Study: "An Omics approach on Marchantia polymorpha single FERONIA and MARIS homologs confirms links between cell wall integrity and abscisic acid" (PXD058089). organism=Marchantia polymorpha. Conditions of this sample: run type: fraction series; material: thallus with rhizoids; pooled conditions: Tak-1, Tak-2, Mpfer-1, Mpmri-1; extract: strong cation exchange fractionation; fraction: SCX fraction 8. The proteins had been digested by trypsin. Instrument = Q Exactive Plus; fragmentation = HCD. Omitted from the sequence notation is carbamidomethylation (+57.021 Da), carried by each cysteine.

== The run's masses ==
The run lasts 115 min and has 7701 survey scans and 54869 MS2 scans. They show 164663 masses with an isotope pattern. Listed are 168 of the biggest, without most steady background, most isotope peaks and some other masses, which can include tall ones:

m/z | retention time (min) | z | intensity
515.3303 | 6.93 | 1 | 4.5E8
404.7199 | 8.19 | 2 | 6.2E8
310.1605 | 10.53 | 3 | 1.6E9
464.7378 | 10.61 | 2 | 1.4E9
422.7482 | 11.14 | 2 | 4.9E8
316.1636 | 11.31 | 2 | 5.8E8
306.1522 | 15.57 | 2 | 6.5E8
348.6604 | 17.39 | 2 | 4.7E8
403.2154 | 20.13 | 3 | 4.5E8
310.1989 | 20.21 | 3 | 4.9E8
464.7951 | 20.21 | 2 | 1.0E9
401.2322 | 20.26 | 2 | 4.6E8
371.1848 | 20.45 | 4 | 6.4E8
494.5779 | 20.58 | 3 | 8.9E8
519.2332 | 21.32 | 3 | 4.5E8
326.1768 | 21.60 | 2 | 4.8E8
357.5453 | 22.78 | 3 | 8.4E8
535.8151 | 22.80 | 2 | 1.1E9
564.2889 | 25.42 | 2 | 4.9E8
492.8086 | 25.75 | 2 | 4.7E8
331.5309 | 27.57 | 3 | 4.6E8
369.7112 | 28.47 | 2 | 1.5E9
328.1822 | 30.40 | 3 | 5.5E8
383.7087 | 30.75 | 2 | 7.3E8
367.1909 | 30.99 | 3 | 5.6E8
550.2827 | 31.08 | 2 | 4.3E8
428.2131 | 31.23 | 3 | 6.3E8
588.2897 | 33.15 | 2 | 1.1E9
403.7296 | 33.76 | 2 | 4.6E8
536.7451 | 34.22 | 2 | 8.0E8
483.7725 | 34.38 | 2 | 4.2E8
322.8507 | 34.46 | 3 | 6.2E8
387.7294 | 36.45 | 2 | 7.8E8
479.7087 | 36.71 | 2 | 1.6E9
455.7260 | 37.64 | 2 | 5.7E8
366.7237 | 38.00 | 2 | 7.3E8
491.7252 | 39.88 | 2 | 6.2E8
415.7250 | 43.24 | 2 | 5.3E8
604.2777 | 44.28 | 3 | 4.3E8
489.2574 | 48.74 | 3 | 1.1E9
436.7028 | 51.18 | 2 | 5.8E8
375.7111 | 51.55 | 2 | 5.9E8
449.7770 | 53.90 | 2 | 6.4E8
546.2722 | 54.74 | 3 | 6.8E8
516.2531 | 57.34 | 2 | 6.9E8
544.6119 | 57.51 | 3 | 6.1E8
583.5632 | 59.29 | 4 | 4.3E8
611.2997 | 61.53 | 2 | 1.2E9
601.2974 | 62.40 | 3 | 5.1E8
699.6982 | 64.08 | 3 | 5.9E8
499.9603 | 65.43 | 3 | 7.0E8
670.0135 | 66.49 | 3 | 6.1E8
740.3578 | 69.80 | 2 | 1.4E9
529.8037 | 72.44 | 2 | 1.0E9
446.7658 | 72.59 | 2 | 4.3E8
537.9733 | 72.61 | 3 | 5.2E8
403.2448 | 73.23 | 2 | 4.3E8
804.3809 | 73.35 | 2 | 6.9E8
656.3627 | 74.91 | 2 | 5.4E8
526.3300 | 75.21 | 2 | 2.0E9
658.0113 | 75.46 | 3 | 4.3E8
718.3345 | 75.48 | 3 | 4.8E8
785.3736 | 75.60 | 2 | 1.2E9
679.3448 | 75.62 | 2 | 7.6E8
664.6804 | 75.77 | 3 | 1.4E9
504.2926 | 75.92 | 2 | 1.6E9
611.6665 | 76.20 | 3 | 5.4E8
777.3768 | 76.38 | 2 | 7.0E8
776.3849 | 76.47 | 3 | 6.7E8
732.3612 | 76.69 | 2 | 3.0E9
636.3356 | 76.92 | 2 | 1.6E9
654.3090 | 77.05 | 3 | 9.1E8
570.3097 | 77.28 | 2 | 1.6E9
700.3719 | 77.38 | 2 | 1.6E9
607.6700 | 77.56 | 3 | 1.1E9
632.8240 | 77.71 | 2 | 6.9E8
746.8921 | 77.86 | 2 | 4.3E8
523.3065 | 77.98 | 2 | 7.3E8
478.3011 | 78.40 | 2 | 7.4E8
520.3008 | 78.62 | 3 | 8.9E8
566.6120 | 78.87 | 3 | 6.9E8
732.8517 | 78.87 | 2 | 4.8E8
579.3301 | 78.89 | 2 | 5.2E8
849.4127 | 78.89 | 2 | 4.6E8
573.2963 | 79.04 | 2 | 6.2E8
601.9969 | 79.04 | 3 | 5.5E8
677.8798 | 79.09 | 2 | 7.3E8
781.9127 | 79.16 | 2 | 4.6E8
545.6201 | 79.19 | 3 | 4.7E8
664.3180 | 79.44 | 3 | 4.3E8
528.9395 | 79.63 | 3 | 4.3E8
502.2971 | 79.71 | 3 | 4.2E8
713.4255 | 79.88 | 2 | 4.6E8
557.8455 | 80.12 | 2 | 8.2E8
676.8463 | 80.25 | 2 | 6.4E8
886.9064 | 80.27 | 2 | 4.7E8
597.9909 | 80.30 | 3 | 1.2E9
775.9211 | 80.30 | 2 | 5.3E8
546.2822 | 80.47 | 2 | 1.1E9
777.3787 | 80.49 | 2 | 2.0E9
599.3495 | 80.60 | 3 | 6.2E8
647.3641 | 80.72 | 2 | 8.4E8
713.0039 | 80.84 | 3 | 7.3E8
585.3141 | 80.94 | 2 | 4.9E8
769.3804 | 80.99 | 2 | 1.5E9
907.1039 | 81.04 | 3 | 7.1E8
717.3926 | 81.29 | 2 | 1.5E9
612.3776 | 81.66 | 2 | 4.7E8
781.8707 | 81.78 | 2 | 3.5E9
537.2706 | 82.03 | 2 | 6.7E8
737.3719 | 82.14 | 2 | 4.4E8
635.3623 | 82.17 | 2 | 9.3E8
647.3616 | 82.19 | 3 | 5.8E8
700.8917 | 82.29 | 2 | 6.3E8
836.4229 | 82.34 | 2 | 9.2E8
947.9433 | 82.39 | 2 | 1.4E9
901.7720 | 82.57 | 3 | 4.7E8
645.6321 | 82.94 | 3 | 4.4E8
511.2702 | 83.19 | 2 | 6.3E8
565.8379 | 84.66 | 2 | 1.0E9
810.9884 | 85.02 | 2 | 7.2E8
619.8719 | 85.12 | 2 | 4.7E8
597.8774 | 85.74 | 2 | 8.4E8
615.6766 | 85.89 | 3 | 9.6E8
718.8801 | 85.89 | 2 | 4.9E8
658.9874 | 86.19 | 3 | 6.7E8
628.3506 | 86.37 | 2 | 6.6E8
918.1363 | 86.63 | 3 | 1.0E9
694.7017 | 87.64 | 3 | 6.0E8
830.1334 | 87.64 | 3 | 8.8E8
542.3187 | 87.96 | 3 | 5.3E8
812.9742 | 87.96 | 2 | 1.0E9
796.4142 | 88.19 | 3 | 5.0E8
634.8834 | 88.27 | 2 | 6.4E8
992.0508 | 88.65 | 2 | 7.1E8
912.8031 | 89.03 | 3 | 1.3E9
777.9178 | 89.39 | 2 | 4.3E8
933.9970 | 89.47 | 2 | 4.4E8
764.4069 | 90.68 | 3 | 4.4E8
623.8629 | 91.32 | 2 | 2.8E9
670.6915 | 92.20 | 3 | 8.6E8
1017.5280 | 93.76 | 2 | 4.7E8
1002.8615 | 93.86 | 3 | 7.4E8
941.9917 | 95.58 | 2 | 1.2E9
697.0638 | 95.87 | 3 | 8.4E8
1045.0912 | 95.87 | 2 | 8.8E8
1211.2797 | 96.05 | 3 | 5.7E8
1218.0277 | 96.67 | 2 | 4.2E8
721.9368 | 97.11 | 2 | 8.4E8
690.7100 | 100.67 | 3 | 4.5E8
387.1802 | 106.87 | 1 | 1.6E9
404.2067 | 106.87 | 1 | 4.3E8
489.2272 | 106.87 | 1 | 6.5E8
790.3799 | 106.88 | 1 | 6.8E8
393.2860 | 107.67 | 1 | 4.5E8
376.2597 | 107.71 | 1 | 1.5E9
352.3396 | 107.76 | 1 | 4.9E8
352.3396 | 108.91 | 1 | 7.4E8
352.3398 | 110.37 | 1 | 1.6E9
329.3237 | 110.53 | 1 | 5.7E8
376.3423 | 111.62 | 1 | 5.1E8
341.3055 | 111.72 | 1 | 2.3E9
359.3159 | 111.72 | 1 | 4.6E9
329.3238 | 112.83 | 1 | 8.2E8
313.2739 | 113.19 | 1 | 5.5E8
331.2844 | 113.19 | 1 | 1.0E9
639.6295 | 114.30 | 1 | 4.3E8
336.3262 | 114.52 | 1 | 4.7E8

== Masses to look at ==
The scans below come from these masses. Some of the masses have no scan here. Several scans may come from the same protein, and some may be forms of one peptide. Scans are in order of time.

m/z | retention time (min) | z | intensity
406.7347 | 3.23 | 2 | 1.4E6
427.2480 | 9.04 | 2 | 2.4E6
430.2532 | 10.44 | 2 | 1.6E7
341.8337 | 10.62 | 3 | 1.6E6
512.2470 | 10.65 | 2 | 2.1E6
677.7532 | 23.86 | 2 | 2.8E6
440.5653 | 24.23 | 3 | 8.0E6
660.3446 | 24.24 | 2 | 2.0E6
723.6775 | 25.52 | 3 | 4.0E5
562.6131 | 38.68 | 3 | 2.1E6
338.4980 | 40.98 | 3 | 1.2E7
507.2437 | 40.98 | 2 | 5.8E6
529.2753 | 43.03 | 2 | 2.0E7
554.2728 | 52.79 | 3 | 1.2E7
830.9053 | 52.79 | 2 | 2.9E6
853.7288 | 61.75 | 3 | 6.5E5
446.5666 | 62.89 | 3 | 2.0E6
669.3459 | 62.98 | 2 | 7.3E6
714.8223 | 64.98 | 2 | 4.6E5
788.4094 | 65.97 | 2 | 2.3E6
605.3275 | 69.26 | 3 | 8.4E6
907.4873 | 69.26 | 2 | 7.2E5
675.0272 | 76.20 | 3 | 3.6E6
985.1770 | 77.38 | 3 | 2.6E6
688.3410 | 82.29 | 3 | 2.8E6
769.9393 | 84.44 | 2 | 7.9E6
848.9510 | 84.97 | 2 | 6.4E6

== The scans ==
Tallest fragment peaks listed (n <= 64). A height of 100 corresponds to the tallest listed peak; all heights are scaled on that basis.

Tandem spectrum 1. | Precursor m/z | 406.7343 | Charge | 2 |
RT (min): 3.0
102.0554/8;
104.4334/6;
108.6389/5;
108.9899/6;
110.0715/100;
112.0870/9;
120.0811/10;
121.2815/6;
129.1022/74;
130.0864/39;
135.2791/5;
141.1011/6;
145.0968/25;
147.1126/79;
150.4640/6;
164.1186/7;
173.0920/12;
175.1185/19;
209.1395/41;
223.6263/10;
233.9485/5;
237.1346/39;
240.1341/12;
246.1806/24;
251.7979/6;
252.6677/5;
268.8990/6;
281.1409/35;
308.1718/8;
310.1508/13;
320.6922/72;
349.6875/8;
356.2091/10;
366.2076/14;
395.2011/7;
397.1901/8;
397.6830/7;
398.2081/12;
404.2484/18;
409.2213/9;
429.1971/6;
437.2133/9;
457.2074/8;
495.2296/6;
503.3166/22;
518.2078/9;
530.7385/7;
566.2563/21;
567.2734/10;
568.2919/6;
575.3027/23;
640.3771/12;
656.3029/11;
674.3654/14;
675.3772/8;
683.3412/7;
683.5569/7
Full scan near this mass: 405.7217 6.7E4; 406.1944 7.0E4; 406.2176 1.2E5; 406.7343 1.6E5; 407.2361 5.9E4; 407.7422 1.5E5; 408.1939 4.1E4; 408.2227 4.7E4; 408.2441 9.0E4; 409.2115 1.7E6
Fragment assignments:
mz,ion
147.1126,y1
246.1806,y2
404.2484,y4
503.3166,y5
640.3771,y6
320.6922,y6++
356.2091,y7++
173.0920,b2
310.1508,b3
409.2213,b4
129.1022,y1-H2O
130.0864,y1-NH3
145.0968,a2
209.1395,internal-HV-CO
237.1346,internal-HV
308.1718,internal-AHV
395.2011,internal-HVAS
110.0715,immonium H
Candidates:
  TAHVASVK (99%)
From: Nudix hydrolase domain-containing protein (AXG93_4324s1400, A0A176W185)

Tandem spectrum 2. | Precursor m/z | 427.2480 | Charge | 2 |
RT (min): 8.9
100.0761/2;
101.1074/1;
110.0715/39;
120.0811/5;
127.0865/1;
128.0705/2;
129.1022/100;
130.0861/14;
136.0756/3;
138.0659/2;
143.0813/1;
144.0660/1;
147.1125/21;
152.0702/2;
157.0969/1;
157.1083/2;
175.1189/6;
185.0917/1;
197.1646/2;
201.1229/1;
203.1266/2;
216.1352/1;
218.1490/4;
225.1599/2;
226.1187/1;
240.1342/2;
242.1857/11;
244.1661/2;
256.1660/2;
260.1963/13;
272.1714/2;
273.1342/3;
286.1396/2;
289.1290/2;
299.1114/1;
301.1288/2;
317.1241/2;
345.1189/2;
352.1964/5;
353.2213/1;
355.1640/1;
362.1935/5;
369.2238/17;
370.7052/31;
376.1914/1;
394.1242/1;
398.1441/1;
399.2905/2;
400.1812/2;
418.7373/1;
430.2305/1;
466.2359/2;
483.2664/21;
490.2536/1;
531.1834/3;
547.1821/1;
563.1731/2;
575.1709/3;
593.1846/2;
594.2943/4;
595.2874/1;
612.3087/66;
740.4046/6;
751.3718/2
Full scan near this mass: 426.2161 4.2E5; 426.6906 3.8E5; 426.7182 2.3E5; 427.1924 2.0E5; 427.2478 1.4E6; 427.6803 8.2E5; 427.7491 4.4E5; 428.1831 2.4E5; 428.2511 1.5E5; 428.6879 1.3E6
Fragment assignments:
mz,ion
175.1189,y1
272.1714,y2
369.2238,y3
483.2664,y4
612.3087,y5
740.4046,y6
370.7052,y6++
242.1857,b2
157.1083,y1-H2O
352.1964,y3-NH3
466.2359,y4-NH3
594.2943,y5-H2O
595.2874,y5-NH3
362.1935,y6-NH3++
225.1599,b2-NH3
353.2213,b3-H2O
418.7373,p-NH3++
101.1074,immonium K
Candidates:
  LKENPPR (99%)
From: K Homology domain-containing protein (AXG93_3810s1160, A0A176VDJ8)

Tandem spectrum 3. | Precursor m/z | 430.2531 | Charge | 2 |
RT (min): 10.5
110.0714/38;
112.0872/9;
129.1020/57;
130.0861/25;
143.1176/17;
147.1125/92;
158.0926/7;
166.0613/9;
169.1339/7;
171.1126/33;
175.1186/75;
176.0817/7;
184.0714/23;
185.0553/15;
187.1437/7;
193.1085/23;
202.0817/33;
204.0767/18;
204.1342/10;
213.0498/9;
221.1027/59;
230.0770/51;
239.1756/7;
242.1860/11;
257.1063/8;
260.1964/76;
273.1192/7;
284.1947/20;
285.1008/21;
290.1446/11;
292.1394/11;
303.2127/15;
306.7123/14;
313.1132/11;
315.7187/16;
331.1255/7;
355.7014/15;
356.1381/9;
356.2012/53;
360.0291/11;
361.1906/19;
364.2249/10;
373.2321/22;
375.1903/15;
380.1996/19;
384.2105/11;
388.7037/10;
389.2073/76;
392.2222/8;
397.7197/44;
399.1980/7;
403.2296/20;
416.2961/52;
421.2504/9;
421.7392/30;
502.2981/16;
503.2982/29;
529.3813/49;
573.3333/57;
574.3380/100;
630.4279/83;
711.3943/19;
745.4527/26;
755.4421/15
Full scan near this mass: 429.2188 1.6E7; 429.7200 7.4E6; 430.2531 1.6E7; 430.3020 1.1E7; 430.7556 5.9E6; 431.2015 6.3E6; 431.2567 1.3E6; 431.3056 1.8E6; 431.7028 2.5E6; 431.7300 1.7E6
Fragment assignments:
mz,ion
147.1125,y1
303.2127,y2
416.2961,y3
529.3813,y4
630.4279,y5
315.7187,y5++
745.4527,y6
373.2321,y6++
230.0770,b2
331.1255,b3
129.1020,y1-H2O
130.0861,y1-NH3
306.7123,y5-H2O++
364.2249,y6-H2O++
213.0498,b2-NH3
313.1132,b3-H2O
202.0817,a2
421.2504,p-H2O++
421.7392,p-NH3++
112.0872,immonium R-NH3
Candidates:
  NDTIIRK (99%)
From: Mago nashi-like protein (AXG93_961s1310, A0A176VSR5)

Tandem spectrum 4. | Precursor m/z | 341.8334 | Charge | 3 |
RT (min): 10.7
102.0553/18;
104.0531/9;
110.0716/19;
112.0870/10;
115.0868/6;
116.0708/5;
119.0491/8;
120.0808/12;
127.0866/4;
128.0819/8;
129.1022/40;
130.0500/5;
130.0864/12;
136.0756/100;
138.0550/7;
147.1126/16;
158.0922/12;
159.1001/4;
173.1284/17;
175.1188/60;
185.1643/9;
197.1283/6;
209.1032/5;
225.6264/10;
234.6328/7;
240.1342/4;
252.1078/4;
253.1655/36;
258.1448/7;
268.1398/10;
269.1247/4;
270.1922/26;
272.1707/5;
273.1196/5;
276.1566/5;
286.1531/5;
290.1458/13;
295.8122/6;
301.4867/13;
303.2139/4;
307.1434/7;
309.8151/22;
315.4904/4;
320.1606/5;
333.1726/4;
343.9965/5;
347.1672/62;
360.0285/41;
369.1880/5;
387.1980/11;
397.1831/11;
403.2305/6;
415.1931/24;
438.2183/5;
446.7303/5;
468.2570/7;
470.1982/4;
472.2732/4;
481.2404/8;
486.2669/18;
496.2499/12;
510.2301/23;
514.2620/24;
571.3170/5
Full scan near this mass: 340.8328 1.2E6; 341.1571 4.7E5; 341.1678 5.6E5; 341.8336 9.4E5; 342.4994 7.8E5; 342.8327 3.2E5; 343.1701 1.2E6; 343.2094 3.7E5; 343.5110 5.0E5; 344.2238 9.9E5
Fragment assignments:
mz,ion
175.1188,y1
290.1458,y2
347.1672,y3
510.2301,y4
286.1531,b2
415.1931,b3
514.2620,b4
158.0922,y1-NH3
273.1196,y2-NH3
268.1398,b2-H2O
269.1247,b2-NH3
397.1831,b3-H2O
496.2499,b4-H2O
102.0553,a1
387.1980,a3
486.2669,a4
320.1606,internal-VYG
112.0870,immonium R-NH3
136.0756,immonium Y
Candidates:
  EREVYGDR (99%)
From: RanBP2-type domain-containing protein (Mp_1g17820, A0AAF6ARC2)

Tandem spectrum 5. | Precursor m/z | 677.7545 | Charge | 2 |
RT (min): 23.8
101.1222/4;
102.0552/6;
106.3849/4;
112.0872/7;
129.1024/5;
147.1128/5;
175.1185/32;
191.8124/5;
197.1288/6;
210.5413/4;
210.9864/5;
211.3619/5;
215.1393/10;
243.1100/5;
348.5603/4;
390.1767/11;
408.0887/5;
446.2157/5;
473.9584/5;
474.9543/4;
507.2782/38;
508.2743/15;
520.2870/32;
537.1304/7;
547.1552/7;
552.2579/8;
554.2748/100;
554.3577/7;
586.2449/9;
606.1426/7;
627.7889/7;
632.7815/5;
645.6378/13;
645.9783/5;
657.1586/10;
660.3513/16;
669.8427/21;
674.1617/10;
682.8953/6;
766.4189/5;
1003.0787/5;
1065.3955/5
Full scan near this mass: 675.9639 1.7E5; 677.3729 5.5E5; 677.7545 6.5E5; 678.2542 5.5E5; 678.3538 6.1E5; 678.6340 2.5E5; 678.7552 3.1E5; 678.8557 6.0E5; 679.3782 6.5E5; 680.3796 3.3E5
Fragment assignments: none made
Candidates: none found

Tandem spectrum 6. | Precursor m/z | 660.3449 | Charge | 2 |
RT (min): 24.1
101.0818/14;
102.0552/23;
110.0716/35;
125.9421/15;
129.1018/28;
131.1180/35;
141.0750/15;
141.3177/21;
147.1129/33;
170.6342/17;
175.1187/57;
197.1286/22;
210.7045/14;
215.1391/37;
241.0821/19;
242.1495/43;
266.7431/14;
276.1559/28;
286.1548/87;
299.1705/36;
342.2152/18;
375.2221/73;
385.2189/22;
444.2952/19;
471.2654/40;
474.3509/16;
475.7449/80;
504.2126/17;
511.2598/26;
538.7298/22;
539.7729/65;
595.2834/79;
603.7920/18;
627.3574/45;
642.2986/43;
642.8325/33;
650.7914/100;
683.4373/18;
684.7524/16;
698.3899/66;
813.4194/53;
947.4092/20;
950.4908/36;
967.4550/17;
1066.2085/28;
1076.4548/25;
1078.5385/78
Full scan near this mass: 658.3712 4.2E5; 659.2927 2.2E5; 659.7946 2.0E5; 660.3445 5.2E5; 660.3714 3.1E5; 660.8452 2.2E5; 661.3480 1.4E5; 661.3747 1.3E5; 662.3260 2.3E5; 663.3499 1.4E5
Fragment assignments:
mz,ion
175.1187,y1
471.2654,y5
627.3574,y7
698.3899,y8
813.4194,y9
950.4908,y10
475.7449,y10++
511.2598,y11++
1078.5385,y12
539.7729,y12++
242.1495,b2
299.1705,b3
595.2834,y13-NH3++
110.0716,immonium H
Candidates:
  LQGAHDAGVGAPAR (99%)
From: Nudix hydrolase domain-containing protein (AXG93_4324s1400, A0A176W185)

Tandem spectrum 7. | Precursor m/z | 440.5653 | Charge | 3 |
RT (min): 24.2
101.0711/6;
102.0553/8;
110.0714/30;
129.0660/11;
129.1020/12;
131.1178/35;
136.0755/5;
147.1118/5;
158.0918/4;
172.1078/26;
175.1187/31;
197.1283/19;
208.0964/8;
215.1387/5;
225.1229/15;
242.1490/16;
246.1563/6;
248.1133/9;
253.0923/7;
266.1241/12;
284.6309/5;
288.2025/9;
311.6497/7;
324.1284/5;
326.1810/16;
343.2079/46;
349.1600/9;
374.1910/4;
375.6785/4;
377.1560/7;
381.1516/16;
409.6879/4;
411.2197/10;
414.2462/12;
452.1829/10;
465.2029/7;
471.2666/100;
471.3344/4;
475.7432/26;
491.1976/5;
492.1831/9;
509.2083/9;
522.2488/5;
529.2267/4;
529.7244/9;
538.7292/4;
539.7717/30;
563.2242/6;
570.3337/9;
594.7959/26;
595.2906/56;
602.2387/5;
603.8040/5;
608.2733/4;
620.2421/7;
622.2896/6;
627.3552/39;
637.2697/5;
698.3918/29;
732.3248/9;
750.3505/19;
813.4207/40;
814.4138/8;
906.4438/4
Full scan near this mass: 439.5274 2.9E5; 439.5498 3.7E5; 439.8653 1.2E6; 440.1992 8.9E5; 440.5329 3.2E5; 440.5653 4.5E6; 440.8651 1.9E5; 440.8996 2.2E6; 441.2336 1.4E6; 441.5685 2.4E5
Same neutral mass as scan 6, at another charge and at about the same time. Recurring here: that scan's b2, y1, y5, y7, y8, y9, y10++ and y12++.
Fragment assignments:
mz,ion
175.1187,y1
246.1563,y2
343.2079,y3
172.1078,y3++
414.2462,y4
471.2666,y5
570.3337,y6
627.3552,y7
698.3918,y8
813.4207,y9
475.7432,y10++
539.7717,y12++
603.8040,y13++
242.1490,b2
622.2896,b6
311.6497,b6++
750.3505,b8
375.6785,b8++
906.4438,b10
158.0918,y1-NH3
326.1810,y3-NH3
594.7959,y13-H2O++
595.2906,y13-NH3++
225.1229,b2-NH3
129.0660,internal-GA
253.0923,internal-HD
266.1241,internal-GAH
324.1284,internal-AHD
381.1516,internal-GAHD
101.0711,immonium Q
110.0714,immonium H
Candidates:
  LQGAHDAGVGAPAR (99%)
From: Nudix hydrolase domain-containing protein (AXG93_4324s1400, A0A176W185)

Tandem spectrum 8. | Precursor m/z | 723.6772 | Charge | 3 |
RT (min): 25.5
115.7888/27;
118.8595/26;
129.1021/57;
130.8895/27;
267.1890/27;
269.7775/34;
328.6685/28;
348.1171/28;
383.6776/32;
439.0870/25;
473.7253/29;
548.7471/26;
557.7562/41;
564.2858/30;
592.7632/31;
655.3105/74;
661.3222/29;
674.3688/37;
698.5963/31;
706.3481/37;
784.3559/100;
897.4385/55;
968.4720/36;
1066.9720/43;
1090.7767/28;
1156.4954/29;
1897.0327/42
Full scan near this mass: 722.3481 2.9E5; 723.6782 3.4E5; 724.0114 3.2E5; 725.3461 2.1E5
Fragment assignments:
mz,ion
655.3105,y6
784.3559,y7
897.4385,y8
968.4720,y9
557.7562,b12++
129.1021,y1-H2O
383.6776,y7-H2O++
548.7471,b12-H2O++
592.7632,b13-NH3++
Candidates:
  KLANSGQDGGGESALEGGQEHK (60%)
From: BAH domain-containing protein (AXG93_2912s1560, A0A176WIZ5), if the peptide is right

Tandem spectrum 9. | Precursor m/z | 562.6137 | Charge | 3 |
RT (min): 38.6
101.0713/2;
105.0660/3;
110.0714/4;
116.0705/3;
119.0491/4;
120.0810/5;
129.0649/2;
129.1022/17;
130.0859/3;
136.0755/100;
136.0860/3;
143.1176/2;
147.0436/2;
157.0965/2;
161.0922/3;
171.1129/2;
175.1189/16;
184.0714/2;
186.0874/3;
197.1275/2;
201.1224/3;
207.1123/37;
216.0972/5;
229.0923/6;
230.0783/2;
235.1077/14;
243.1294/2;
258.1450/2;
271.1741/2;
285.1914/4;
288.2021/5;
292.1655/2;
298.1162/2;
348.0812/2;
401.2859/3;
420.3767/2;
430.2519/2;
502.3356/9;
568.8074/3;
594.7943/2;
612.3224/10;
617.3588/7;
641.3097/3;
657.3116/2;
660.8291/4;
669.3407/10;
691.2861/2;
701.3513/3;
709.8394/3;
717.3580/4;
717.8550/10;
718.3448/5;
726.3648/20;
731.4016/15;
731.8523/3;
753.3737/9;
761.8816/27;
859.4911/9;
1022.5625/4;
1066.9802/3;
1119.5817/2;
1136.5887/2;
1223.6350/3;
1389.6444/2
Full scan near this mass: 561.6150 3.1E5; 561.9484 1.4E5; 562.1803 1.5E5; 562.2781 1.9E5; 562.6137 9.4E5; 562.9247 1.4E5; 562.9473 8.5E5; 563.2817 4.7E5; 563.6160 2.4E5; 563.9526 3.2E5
Fragment assignments:
mz,ion
175.1189,y1
288.2021,y2
401.2859,y3
502.3356,y4
617.3588,y5
731.4016,y6
859.4911,y7
430.2519,y7++
1022.5625,y8
1136.5887,y9
568.8074,y9++
1223.6350,y10
612.3224,y10++
669.3407,y11++
726.3648,y12++
761.8816,y13++
235.1077,b2
271.1741,y2-NH3
1119.5817,y9-NH3
660.8291,y11-NH3++
717.3580,y12-H2O++
717.8550,y12-NH3++
753.3737,y13-NH3++
207.1123,a2
186.0874,internal-AN
229.0923,internal-NN
230.0783,internal-ND
292.1655,internal-YK
136.0755,immonium Y
Candidates:
  YANNSNYKNDTIIR (99%)
From: Mago nashi-like protein (AXG93_961s1310, A0A176VSR5)

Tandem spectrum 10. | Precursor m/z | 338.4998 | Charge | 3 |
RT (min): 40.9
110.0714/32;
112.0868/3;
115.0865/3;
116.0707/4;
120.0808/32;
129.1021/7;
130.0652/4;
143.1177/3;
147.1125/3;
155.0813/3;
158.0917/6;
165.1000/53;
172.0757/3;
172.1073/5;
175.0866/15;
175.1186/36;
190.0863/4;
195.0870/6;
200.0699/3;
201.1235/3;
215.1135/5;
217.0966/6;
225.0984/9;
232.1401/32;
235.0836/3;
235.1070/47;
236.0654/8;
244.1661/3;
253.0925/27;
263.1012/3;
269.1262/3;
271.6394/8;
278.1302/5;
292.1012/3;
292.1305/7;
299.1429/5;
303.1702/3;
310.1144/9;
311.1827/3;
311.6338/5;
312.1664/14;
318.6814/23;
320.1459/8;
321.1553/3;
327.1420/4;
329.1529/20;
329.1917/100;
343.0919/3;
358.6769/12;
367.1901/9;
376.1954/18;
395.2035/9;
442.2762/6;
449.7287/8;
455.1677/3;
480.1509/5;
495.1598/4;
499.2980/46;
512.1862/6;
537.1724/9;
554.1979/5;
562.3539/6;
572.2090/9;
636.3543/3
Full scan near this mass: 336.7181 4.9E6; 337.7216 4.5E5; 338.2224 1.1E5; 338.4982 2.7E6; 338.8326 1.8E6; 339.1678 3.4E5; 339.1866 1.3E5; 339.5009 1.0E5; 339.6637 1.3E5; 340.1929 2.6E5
Fragment assignments:
mz,ion
175.1186,y1
232.1401,y2
329.1917,y3
165.1000,y3++
442.2762,y4
499.2980,y5
636.3543,y6
318.6814,y6++
376.1954,y7++
449.7287,y8++
263.1012,b2
572.2090,b5
158.0917,y1-NH3
215.1135,y2-NH3
311.1827,y3-H2O
312.1664,y3-NH3
367.1901,y7-H2O++
554.1979,b5-H2O
235.1070,a2
155.0813,internal-PG
195.0870,internal-HG
225.0984,internal-DH-CO
253.0925,internal-DH
310.1144,internal-DHG
110.0714,immonium H
112.0868,immonium R-NH3
120.0808,immonium F
Candidates:
  DFDHGLPGR (99%)
From: RanBP2-type domain-containing protein (Mp_1g17820, A0AAF6ARC2)

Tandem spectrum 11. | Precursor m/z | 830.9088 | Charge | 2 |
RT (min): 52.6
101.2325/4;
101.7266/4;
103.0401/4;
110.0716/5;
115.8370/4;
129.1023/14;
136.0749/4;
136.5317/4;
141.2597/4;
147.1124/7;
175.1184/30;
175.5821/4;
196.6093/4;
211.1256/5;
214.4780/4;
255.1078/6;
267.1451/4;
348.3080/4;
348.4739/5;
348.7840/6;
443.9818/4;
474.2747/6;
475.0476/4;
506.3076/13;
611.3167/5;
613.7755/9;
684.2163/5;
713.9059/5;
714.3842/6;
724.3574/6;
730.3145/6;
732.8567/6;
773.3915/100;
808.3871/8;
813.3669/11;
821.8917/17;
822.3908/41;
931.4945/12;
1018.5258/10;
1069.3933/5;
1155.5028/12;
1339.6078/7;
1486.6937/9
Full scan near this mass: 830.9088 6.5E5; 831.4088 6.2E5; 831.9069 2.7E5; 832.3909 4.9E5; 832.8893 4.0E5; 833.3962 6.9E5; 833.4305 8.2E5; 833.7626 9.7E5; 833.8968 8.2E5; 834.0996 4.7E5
Fragment assignments:
mz,ion
175.1184,y1
506.3076,y4
931.4945,y8
1018.5258,y9
773.3915,y13++
730.3145,b6
1155.5028,b10
613.7755,b11++
1339.6078,b12
1486.6937,b13
255.1078,b2-NH3
821.8917,p-H2O++
822.3908,p-NH3++
Candidates:
  DRENQSPAQEALFR (98%)
From: K Homology domain-containing protein (AXG93_3810s1160, A0A176VDJ8)

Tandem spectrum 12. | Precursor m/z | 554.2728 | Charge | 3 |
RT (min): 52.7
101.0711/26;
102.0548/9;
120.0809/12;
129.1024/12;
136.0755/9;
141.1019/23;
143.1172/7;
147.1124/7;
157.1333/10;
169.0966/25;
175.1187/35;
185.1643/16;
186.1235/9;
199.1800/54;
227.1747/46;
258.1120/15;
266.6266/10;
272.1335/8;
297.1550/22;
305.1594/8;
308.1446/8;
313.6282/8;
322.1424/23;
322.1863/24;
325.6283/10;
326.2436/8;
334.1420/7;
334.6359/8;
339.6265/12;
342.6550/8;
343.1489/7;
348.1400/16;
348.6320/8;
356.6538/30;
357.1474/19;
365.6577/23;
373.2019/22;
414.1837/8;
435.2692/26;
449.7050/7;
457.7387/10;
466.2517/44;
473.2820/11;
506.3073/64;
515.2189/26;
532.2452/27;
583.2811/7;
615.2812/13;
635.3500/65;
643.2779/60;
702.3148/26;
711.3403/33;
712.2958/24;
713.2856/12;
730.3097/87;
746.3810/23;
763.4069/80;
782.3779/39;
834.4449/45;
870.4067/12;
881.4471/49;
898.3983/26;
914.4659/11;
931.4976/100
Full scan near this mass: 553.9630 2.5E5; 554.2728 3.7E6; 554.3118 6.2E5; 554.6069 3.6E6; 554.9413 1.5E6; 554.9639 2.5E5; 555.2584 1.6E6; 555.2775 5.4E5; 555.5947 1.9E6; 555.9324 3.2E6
The same neutral mass as scan 11, in a different charge state and at about the same time. Shared peaks include scan 11's b6, y1, y4 and y8.
Fragment assignments:
mz,ion
175.1187,y1
322.1863,y2
435.2692,y3
506.3073,y4
635.3500,y5
763.4069,y6
834.4449,y7
931.4976,y8
466.2517,y8++
272.1335,b2
515.2189,b4
258.1120,b4++
643.2779,b5
322.1424,b5++
730.3097,b6
365.6577,b6++
414.1837,b7++
898.3983,b8
449.7050,b8++
305.1594,y2-NH3
746.3810,y6-NH3
373.2019,y6-H2O++
914.4659,y8-NH3
457.7387,y8-NH3++
313.6282,b5-NH3++
712.2958,b6-H2O
713.2856,b6-NH3
356.6538,b6-H2O++
357.1474,b6-NH3++
615.2812,a5
702.3148,a6
870.4067,a8
141.1019,internal-PA-CO
169.0966,internal-PA
297.1550,internal-PAQ
101.0711,immonium Q
102.0548,immonium E
120.0809,immonium F
Candidates:
  DRENQSPAQEALFR (99%)
From: K Homology domain-containing protein (AXG93_3810s1160, A0A176VDJ8)
Likely co-fragmented peptide: LIVAGASAYSR/2 at m/z 554.31, with b2 227.1747, b3 326.2436, y5 583.2811, y7 711.3403, y8 782.3779, y9 881.4471

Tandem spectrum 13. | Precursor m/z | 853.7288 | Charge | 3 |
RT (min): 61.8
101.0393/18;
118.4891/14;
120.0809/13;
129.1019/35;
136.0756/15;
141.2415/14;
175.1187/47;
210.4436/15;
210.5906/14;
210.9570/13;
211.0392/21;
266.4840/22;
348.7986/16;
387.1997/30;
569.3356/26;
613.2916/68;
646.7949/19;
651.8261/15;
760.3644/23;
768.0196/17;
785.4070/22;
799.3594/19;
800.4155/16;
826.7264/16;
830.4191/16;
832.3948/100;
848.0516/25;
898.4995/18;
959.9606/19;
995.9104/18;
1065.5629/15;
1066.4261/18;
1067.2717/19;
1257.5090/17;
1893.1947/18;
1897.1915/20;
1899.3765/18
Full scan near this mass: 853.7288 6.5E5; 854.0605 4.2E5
Fragment assignments:
mz,ion
175.1187,y1
387.1997,y3
613.2916,y5
799.3594,y6
1257.5090,y10
995.9104,y16++
569.3356,b5
785.4070,b7
898.4995,b8
832.3948,p-CH4SO+++
848.0516,p-NH3+++
Candidates:
  RIIADSEIM(ox)KEDDNNWPEPDR (90%)
From: Mago nashi-like protein (AXG93_961s1310, A0A176VSR5)

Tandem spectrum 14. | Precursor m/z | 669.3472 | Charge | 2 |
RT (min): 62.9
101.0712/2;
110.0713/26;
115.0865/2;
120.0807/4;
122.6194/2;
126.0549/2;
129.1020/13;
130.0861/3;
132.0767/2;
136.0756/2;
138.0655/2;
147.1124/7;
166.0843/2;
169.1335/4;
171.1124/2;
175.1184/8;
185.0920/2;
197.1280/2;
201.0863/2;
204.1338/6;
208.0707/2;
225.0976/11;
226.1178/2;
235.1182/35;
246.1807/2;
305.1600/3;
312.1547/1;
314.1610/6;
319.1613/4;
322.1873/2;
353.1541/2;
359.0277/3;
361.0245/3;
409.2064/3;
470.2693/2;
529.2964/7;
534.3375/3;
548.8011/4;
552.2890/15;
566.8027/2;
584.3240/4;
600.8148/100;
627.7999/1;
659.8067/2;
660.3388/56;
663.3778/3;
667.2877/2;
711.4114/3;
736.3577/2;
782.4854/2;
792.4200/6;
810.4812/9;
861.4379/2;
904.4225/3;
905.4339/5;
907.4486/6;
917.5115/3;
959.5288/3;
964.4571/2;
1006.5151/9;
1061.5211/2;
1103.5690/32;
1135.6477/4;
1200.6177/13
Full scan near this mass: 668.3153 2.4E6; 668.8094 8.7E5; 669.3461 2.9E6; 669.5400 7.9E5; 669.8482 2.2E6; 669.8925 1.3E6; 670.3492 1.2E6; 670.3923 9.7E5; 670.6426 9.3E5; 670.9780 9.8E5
Fragment assignments:
mz,ion
175.1184,y1
322.1873,y2
534.3375,y4
663.3778,y5
792.4200,y6
907.4486,y7
1006.5151,y8
1103.5690,y9
552.2890,y9++
1200.6177,y10
600.8148,y10++
235.1182,b2
305.1600,y2-NH3
314.1610,b3-H2O
660.3388,p-H2O++
169.1335,internal-PV-CO
197.1280,internal-PV
312.1547,internal-PVD
409.2064,internal-PPVD
667.2877,internal-PPVDEE
110.0713,immonium H
120.0807,immonium F
Candidates:
  HPPVDEELVFR (99%)
From: K Homology domain-containing protein (AXG93_3810s1160, A0A176VDJ8)

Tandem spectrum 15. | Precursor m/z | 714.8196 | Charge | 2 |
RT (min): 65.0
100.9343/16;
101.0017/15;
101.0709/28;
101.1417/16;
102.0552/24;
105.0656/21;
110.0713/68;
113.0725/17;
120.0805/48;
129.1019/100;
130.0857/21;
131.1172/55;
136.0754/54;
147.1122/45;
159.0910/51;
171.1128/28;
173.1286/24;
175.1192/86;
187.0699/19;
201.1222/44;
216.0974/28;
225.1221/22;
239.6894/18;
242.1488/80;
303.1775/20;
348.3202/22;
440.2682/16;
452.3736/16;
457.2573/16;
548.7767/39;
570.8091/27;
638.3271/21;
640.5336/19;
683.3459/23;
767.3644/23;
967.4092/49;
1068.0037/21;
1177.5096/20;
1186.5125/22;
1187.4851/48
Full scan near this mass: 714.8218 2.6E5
Fragment assignments: none made
Candidates: no reliable match

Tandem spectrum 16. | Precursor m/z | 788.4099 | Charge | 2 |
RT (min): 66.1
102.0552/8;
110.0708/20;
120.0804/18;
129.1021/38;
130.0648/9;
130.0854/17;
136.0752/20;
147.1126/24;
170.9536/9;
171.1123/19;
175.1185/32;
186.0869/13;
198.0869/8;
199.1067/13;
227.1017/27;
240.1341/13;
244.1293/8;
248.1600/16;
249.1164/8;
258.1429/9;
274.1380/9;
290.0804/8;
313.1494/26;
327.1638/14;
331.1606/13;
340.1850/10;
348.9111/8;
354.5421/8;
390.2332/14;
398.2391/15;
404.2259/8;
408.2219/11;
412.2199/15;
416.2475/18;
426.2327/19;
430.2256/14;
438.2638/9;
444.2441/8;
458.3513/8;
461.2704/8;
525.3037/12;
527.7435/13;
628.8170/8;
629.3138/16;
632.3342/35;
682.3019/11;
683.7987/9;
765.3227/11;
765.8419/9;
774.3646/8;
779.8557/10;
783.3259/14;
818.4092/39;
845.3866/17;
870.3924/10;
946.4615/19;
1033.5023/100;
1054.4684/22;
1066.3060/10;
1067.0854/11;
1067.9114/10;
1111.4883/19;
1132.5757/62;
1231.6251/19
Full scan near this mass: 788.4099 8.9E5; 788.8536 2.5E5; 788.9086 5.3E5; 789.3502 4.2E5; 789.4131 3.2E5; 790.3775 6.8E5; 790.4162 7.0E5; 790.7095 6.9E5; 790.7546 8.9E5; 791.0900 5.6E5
Fragment assignments:
mz,ion
147.1126,y1
248.1600,y2
390.2332,y4
461.2704,y5
632.3342,y7
818.4092,y8
1033.5023,y10
1132.5757,y11
171.1123,b2
258.1429,b3
444.2441,b5
129.1021,y1-H2O
130.0854,y1-NH3
240.1341,b3-H2O
327.1638,b4-H2O
426.2327,b5-H2O
525.3037,b6-H2O
416.2475,a5
186.0869,internal-NA
244.1293,internal-AAT
274.1380,internal-SSV
331.1606,internal-GSSV
Candidates:
  IGSSVVSQWGNAAATK (99%)
From: Nudix hydrolase domain-containing protein (AXG93_4324s1400, A0A176W185)

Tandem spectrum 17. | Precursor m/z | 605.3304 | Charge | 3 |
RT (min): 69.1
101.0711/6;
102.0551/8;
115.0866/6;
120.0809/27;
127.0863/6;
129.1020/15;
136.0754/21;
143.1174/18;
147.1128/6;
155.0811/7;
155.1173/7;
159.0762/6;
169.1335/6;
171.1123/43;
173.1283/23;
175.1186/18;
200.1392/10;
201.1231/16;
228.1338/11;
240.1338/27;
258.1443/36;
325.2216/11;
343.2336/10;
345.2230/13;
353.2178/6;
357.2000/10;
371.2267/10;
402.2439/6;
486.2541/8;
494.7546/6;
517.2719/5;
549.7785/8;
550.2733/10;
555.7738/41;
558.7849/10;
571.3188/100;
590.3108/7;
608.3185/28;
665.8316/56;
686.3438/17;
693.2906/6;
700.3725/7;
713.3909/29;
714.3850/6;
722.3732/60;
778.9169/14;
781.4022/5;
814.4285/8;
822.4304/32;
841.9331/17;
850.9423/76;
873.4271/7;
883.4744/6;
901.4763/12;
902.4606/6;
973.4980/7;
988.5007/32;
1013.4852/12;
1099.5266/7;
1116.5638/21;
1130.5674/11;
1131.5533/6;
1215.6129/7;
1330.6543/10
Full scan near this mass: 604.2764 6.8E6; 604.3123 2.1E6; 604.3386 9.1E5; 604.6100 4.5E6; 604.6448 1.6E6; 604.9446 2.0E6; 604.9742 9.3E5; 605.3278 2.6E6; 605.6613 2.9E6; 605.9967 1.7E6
Fragment assignments:
mz,ion
175.1186,y1
345.2230,y3
571.3188,y5
686.3438,y6
901.4763,y8
988.5007,y9
494.7546,y9++
1116.5638,y10
558.7849,y10++
608.3185,y11++
1330.6543,y12
665.8316,y12++
722.3732,y13++
778.9169,y14++
822.4304,y15++
850.9423,y16++
171.1123,b2
258.1443,b3
371.2267,b4
1099.5266,y10-NH3
549.7785,y10-H2O++
550.2733,y10-NH3++
841.9331,y16-H2O++
240.1338,b3-H2O
353.2178,b4-H2O
143.1174,a2
343.2336,a4
173.1283,internal-SL-CO
200.1392,internal-VQ-CO
201.1231,internal-SL
228.1338,internal-VQ
101.0711,immonium Q
102.0551,immonium E
Candidates:
  IGSLLDVQSSKDPEGLR (90%)
From: Mago nashi-like protein (AXG93_961s1310, A0A176VSR5)

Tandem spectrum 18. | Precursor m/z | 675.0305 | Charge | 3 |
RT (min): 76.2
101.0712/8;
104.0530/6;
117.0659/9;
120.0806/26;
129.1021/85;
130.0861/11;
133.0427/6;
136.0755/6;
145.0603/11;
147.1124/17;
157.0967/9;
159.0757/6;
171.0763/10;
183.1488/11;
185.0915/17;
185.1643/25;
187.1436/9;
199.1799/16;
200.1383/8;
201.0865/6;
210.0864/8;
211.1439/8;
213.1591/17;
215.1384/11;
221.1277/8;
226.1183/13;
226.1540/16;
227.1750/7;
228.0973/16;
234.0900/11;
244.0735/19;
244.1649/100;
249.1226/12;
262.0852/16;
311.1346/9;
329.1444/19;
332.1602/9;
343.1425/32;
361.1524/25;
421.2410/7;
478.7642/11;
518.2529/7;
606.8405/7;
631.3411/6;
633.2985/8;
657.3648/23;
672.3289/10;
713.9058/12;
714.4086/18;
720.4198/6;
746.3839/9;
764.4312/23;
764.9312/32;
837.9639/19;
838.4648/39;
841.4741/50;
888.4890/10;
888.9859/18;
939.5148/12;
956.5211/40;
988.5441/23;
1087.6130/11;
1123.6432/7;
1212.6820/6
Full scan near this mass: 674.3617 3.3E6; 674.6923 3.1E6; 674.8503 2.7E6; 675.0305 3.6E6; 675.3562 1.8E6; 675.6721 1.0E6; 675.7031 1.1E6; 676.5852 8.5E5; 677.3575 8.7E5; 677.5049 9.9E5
Fragment assignments: none made
Candidates: unassigned

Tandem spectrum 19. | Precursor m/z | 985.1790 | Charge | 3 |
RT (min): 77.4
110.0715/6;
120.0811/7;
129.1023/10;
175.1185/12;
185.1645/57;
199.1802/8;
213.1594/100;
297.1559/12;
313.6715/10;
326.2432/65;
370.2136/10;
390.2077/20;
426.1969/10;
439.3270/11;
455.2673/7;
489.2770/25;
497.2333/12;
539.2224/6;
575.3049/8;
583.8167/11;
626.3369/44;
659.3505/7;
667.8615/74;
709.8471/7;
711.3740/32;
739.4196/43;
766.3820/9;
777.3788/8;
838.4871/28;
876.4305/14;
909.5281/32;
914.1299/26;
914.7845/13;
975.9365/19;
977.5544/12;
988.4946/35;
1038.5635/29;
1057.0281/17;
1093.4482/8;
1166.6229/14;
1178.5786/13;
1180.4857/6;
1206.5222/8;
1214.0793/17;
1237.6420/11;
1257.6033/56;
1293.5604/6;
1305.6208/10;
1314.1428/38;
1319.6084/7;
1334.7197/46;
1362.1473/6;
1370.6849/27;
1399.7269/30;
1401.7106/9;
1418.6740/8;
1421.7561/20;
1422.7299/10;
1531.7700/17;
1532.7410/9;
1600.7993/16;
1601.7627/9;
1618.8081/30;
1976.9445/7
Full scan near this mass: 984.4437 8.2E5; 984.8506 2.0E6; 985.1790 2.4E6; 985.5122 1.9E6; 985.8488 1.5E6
Fragment assignments:
mz,ion
175.1185,y1
390.2077,y3
489.2770,y4
626.3369,y5
313.6715,y5++
739.4196,y6
370.2136,y6++
838.4871,y7
909.5281,y8
455.2673,y8++
1038.5635,y9
1166.6229,y10
583.8167,y10++
1334.7197,y12
667.8615,y12++
1421.7561,y13
711.3740,y13++
988.4946,y18++
1057.0281,y19++
1178.5786,y21++
1214.0793,y22++
1257.6033,y23++
1314.1428,y24++
876.4305,y24+++
1370.6849,y25++
914.1299,y25+++
213.1594,b2
326.2432,b3
439.3270,b4
1418.6740,b13
709.8471,b13++
1531.7700,b14
766.3820,b14++
1618.8081,b15
575.3049,y10-NH3++
659.3505,y12-NH3++
1305.6208,y24-NH3++
1600.7993,b15-H2O
1601.7627,b15-NH3
185.1645,a2
297.1559,internal-PAQ
426.1969,internal-PAQE
497.2333,internal-PAQEA
110.0715,immonium H
Candidates:
  VIIISANEHPDDNISPAQEAVLHVQSR picked at isotope +1 (99%)
From: K Homology domain-containing protein (AXG93_3810s1160, A0A176VDJ8)

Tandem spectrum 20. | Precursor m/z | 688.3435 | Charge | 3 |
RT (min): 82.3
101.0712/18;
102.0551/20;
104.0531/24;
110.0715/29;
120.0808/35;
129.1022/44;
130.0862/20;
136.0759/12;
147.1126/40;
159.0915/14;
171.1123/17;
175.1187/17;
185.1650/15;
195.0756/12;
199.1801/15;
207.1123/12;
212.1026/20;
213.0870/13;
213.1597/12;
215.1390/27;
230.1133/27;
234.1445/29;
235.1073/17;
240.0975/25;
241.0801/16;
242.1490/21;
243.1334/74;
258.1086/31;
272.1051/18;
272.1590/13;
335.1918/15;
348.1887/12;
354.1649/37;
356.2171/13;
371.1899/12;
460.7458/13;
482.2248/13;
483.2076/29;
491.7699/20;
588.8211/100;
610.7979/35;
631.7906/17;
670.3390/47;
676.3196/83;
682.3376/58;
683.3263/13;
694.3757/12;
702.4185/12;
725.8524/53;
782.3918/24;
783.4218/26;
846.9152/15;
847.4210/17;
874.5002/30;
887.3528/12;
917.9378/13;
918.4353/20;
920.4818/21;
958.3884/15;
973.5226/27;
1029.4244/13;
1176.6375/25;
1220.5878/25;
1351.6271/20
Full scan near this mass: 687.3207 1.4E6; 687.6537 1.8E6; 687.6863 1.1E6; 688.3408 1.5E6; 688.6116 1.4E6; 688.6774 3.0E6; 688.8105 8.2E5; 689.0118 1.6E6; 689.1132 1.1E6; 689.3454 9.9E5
Fragment assignments:
mz,ion
147.1126,y1
234.1445,y2
335.1918,y3
670.3390,y6
783.4218,y7
920.4818,y8
460.7458,y8++
1220.5878,y11
610.7979,y11++
1351.6271,y12
676.3196,y12++
725.8524,y13++
782.3918,y14++
846.9152,y15++
258.1086,b2
371.1899,b3
129.1022,y1-H2O
130.0862,y1-NH3
240.0975,b2-H2O
241.0801,b2-NH3
354.1649,b3-NH3
482.2248,b4-H2O
483.2076,b4-NH3
694.3757,b6-H2O
631.7906,b11-H2O++
101.0712,a1
230.1133,a2
682.3376,p-H2O+++
185.1650,internal-IV-CO
207.1123,internal-SF-CO
213.1597,internal-IV
215.1390,internal-EL-CO
235.1073,internal-SF
243.1334,internal-EL
348.1887,internal-ISF
356.2171,internal-LEI
102.0551,immonium E
104.0531,immonium M
110.0715,immonium H
120.0808,immonium F
847.4210,y15++ isotope
Candidates:
  QELEIVMGNEHISFTTSK (99%)
From: Mago nashi-like protein (AXG93_961s1310, A0A176VSR5)

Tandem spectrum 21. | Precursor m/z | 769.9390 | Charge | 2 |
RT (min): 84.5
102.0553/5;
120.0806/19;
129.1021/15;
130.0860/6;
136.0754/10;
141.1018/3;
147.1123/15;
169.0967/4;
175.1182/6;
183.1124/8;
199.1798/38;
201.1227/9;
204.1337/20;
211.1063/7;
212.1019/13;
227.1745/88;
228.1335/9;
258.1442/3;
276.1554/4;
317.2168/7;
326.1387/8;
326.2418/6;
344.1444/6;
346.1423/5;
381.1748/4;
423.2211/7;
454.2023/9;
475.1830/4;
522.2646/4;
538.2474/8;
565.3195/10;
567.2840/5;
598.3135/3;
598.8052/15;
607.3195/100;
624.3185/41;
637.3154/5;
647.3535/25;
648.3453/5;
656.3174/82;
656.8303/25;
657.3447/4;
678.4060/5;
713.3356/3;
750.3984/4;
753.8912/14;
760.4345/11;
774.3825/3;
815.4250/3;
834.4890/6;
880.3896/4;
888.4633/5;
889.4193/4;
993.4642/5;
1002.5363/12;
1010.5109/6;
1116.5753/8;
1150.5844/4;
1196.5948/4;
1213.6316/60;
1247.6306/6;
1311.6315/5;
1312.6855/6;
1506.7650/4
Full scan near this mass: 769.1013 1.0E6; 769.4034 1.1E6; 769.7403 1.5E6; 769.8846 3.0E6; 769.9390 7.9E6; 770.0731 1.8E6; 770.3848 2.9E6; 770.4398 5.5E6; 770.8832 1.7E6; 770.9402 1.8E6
Fragment assignments:
mz,ion
147.1123,y1
204.1337,y2
317.2168,y3
647.3535,y6
760.4345,y7
1002.5363,y9
1116.5753,y10
1213.6316,y11
607.3195,y11++
227.1745,b2
326.2418,b3
129.1021,y1-H2O
130.0860,y1-NH3
1196.5948,y11-NH3
598.8052,y11-NH3++
648.3453,y12-NH3++
199.1798,a2
212.1019,internal-PN
454.2023,internal-PNNQ
567.2840,internal-PNNQI
Candidates:
  LLVPNNQIGCLLGK (99%)
From: K Homology domain-containing protein (AXG93_3810s1160, A0A176VDJ8)

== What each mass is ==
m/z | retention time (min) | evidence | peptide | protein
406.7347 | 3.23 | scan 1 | TAHVASVK | Nudix hydrolase domain-containing protein (A0A176W185)
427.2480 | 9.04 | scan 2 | LKENPPR | K Homology domain-containing protein (A0A176VDJ8)
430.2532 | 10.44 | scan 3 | NDTIIRK | Mago nashi-like protein (A0A176VSR5)
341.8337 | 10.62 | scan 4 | EREVYGDR | RanBP2-type domain-containing protein (A0AAF6ARC2)
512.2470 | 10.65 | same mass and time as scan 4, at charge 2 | EREVYGDR | RanBP2-type domain-containing protein (A0AAF6ARC2)
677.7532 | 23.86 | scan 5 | unknown | -
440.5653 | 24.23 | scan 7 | LQGAHDAGVGAPAR | Nudix hydrolase domain-containing protein (A0A176W185)
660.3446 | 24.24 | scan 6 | LQGAHDAGVGAPAR | Nudix hydrolase domain-containing protein (A0A176W185)
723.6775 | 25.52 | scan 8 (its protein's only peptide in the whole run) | KLANSGQDGGGESALEGGQEHK (uncertain) | BAH domain-containing protein (A0A176WIZ5), if the peptide is right (rests on one peptide)
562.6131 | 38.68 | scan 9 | YANNSNYKNDTIIR | Mago nashi-like protein (A0A176VSR5)
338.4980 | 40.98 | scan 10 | DFDHGLPGR | RanBP2-type domain-containing protein (A0AAF6ARC2)
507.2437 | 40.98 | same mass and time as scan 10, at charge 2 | DFDHGLPGR | RanBP2-type domain-containing protein (A0AAF6ARC2)
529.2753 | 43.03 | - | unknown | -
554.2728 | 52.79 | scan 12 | DRENQSPAQEALFR | K Homology domain-containing protein (A0A176VDJ8)
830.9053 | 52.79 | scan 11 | DRENQSPAQEALFR | K Homology domain-containing protein (A0A176VDJ8)
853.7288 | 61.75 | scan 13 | RIIADSEIM(ox)KEDDNNWPEPDR | Mago nashi-like protein (A0A176VSR5)
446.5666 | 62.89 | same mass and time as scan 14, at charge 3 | HPPVDEELVFR | K Homology domain-containing protein (A0A176VDJ8)
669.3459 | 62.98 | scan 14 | HPPVDEELVFR | K Homology domain-containing protein (A0A176VDJ8)
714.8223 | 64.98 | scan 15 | unknown | -
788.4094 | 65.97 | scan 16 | IGSSVVSQWGNAAATK | Nudix hydrolase domain-containing protein (A0A176W185)
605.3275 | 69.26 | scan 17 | IGSLLDVQSSKDPEGLR | Mago nashi-like protein (A0A176VSR5)
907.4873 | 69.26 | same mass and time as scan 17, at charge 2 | IGSLLDVQSSKDPEGLR | Mago nashi-like protein (A0A176VSR5)
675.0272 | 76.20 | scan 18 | unknown | -
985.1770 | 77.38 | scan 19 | VIIISANEHPDDNISPAQEAVLHVQSR picked at isotope +1 | K Homology domain-containing protein (A0A176VDJ8)
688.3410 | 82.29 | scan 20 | QELEIVMGNEHISFTTSK | Mago nashi-like protein (A0A176VSR5)
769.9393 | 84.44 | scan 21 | LLVPNNQIGCLLGK | K Homology domain-containing protein (A0A176VDJ8)
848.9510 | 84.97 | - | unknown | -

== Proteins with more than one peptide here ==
- Scans 1, 6, 7 and 16: 3 peptides of Nudix hydrolase domain-containing protein (AXG93_4324s1400, A0A176W185). These scans cover residues 275-288, 340-355 and 380-387 of its 546 residues.
- Scans 2, 11, 12, 14, 19 and 21: 5 peptides of K Homology domain-containing protein (AXG93_3810s1160, A0A176VDJ8). These scans cover residues 159-172, 202-215, 270-276, 358-368 and 411-437 of its 762 residues.
- Scans 3, 9, 13, 17 and 20: 5 peptides of Mago nashi-like protein (AXG93_961s1310, A0A176VSR5). These scans cover residues 37-51, 65-85 and 89-123 of its 149 residues.
- Scans 4 and 10: 2 peptides of RanBP2-type domain-containing protein (Mp_1g17820, A0AAF6ARC2). These scans cover residues 64-71 and 397-405 of its 537 residues.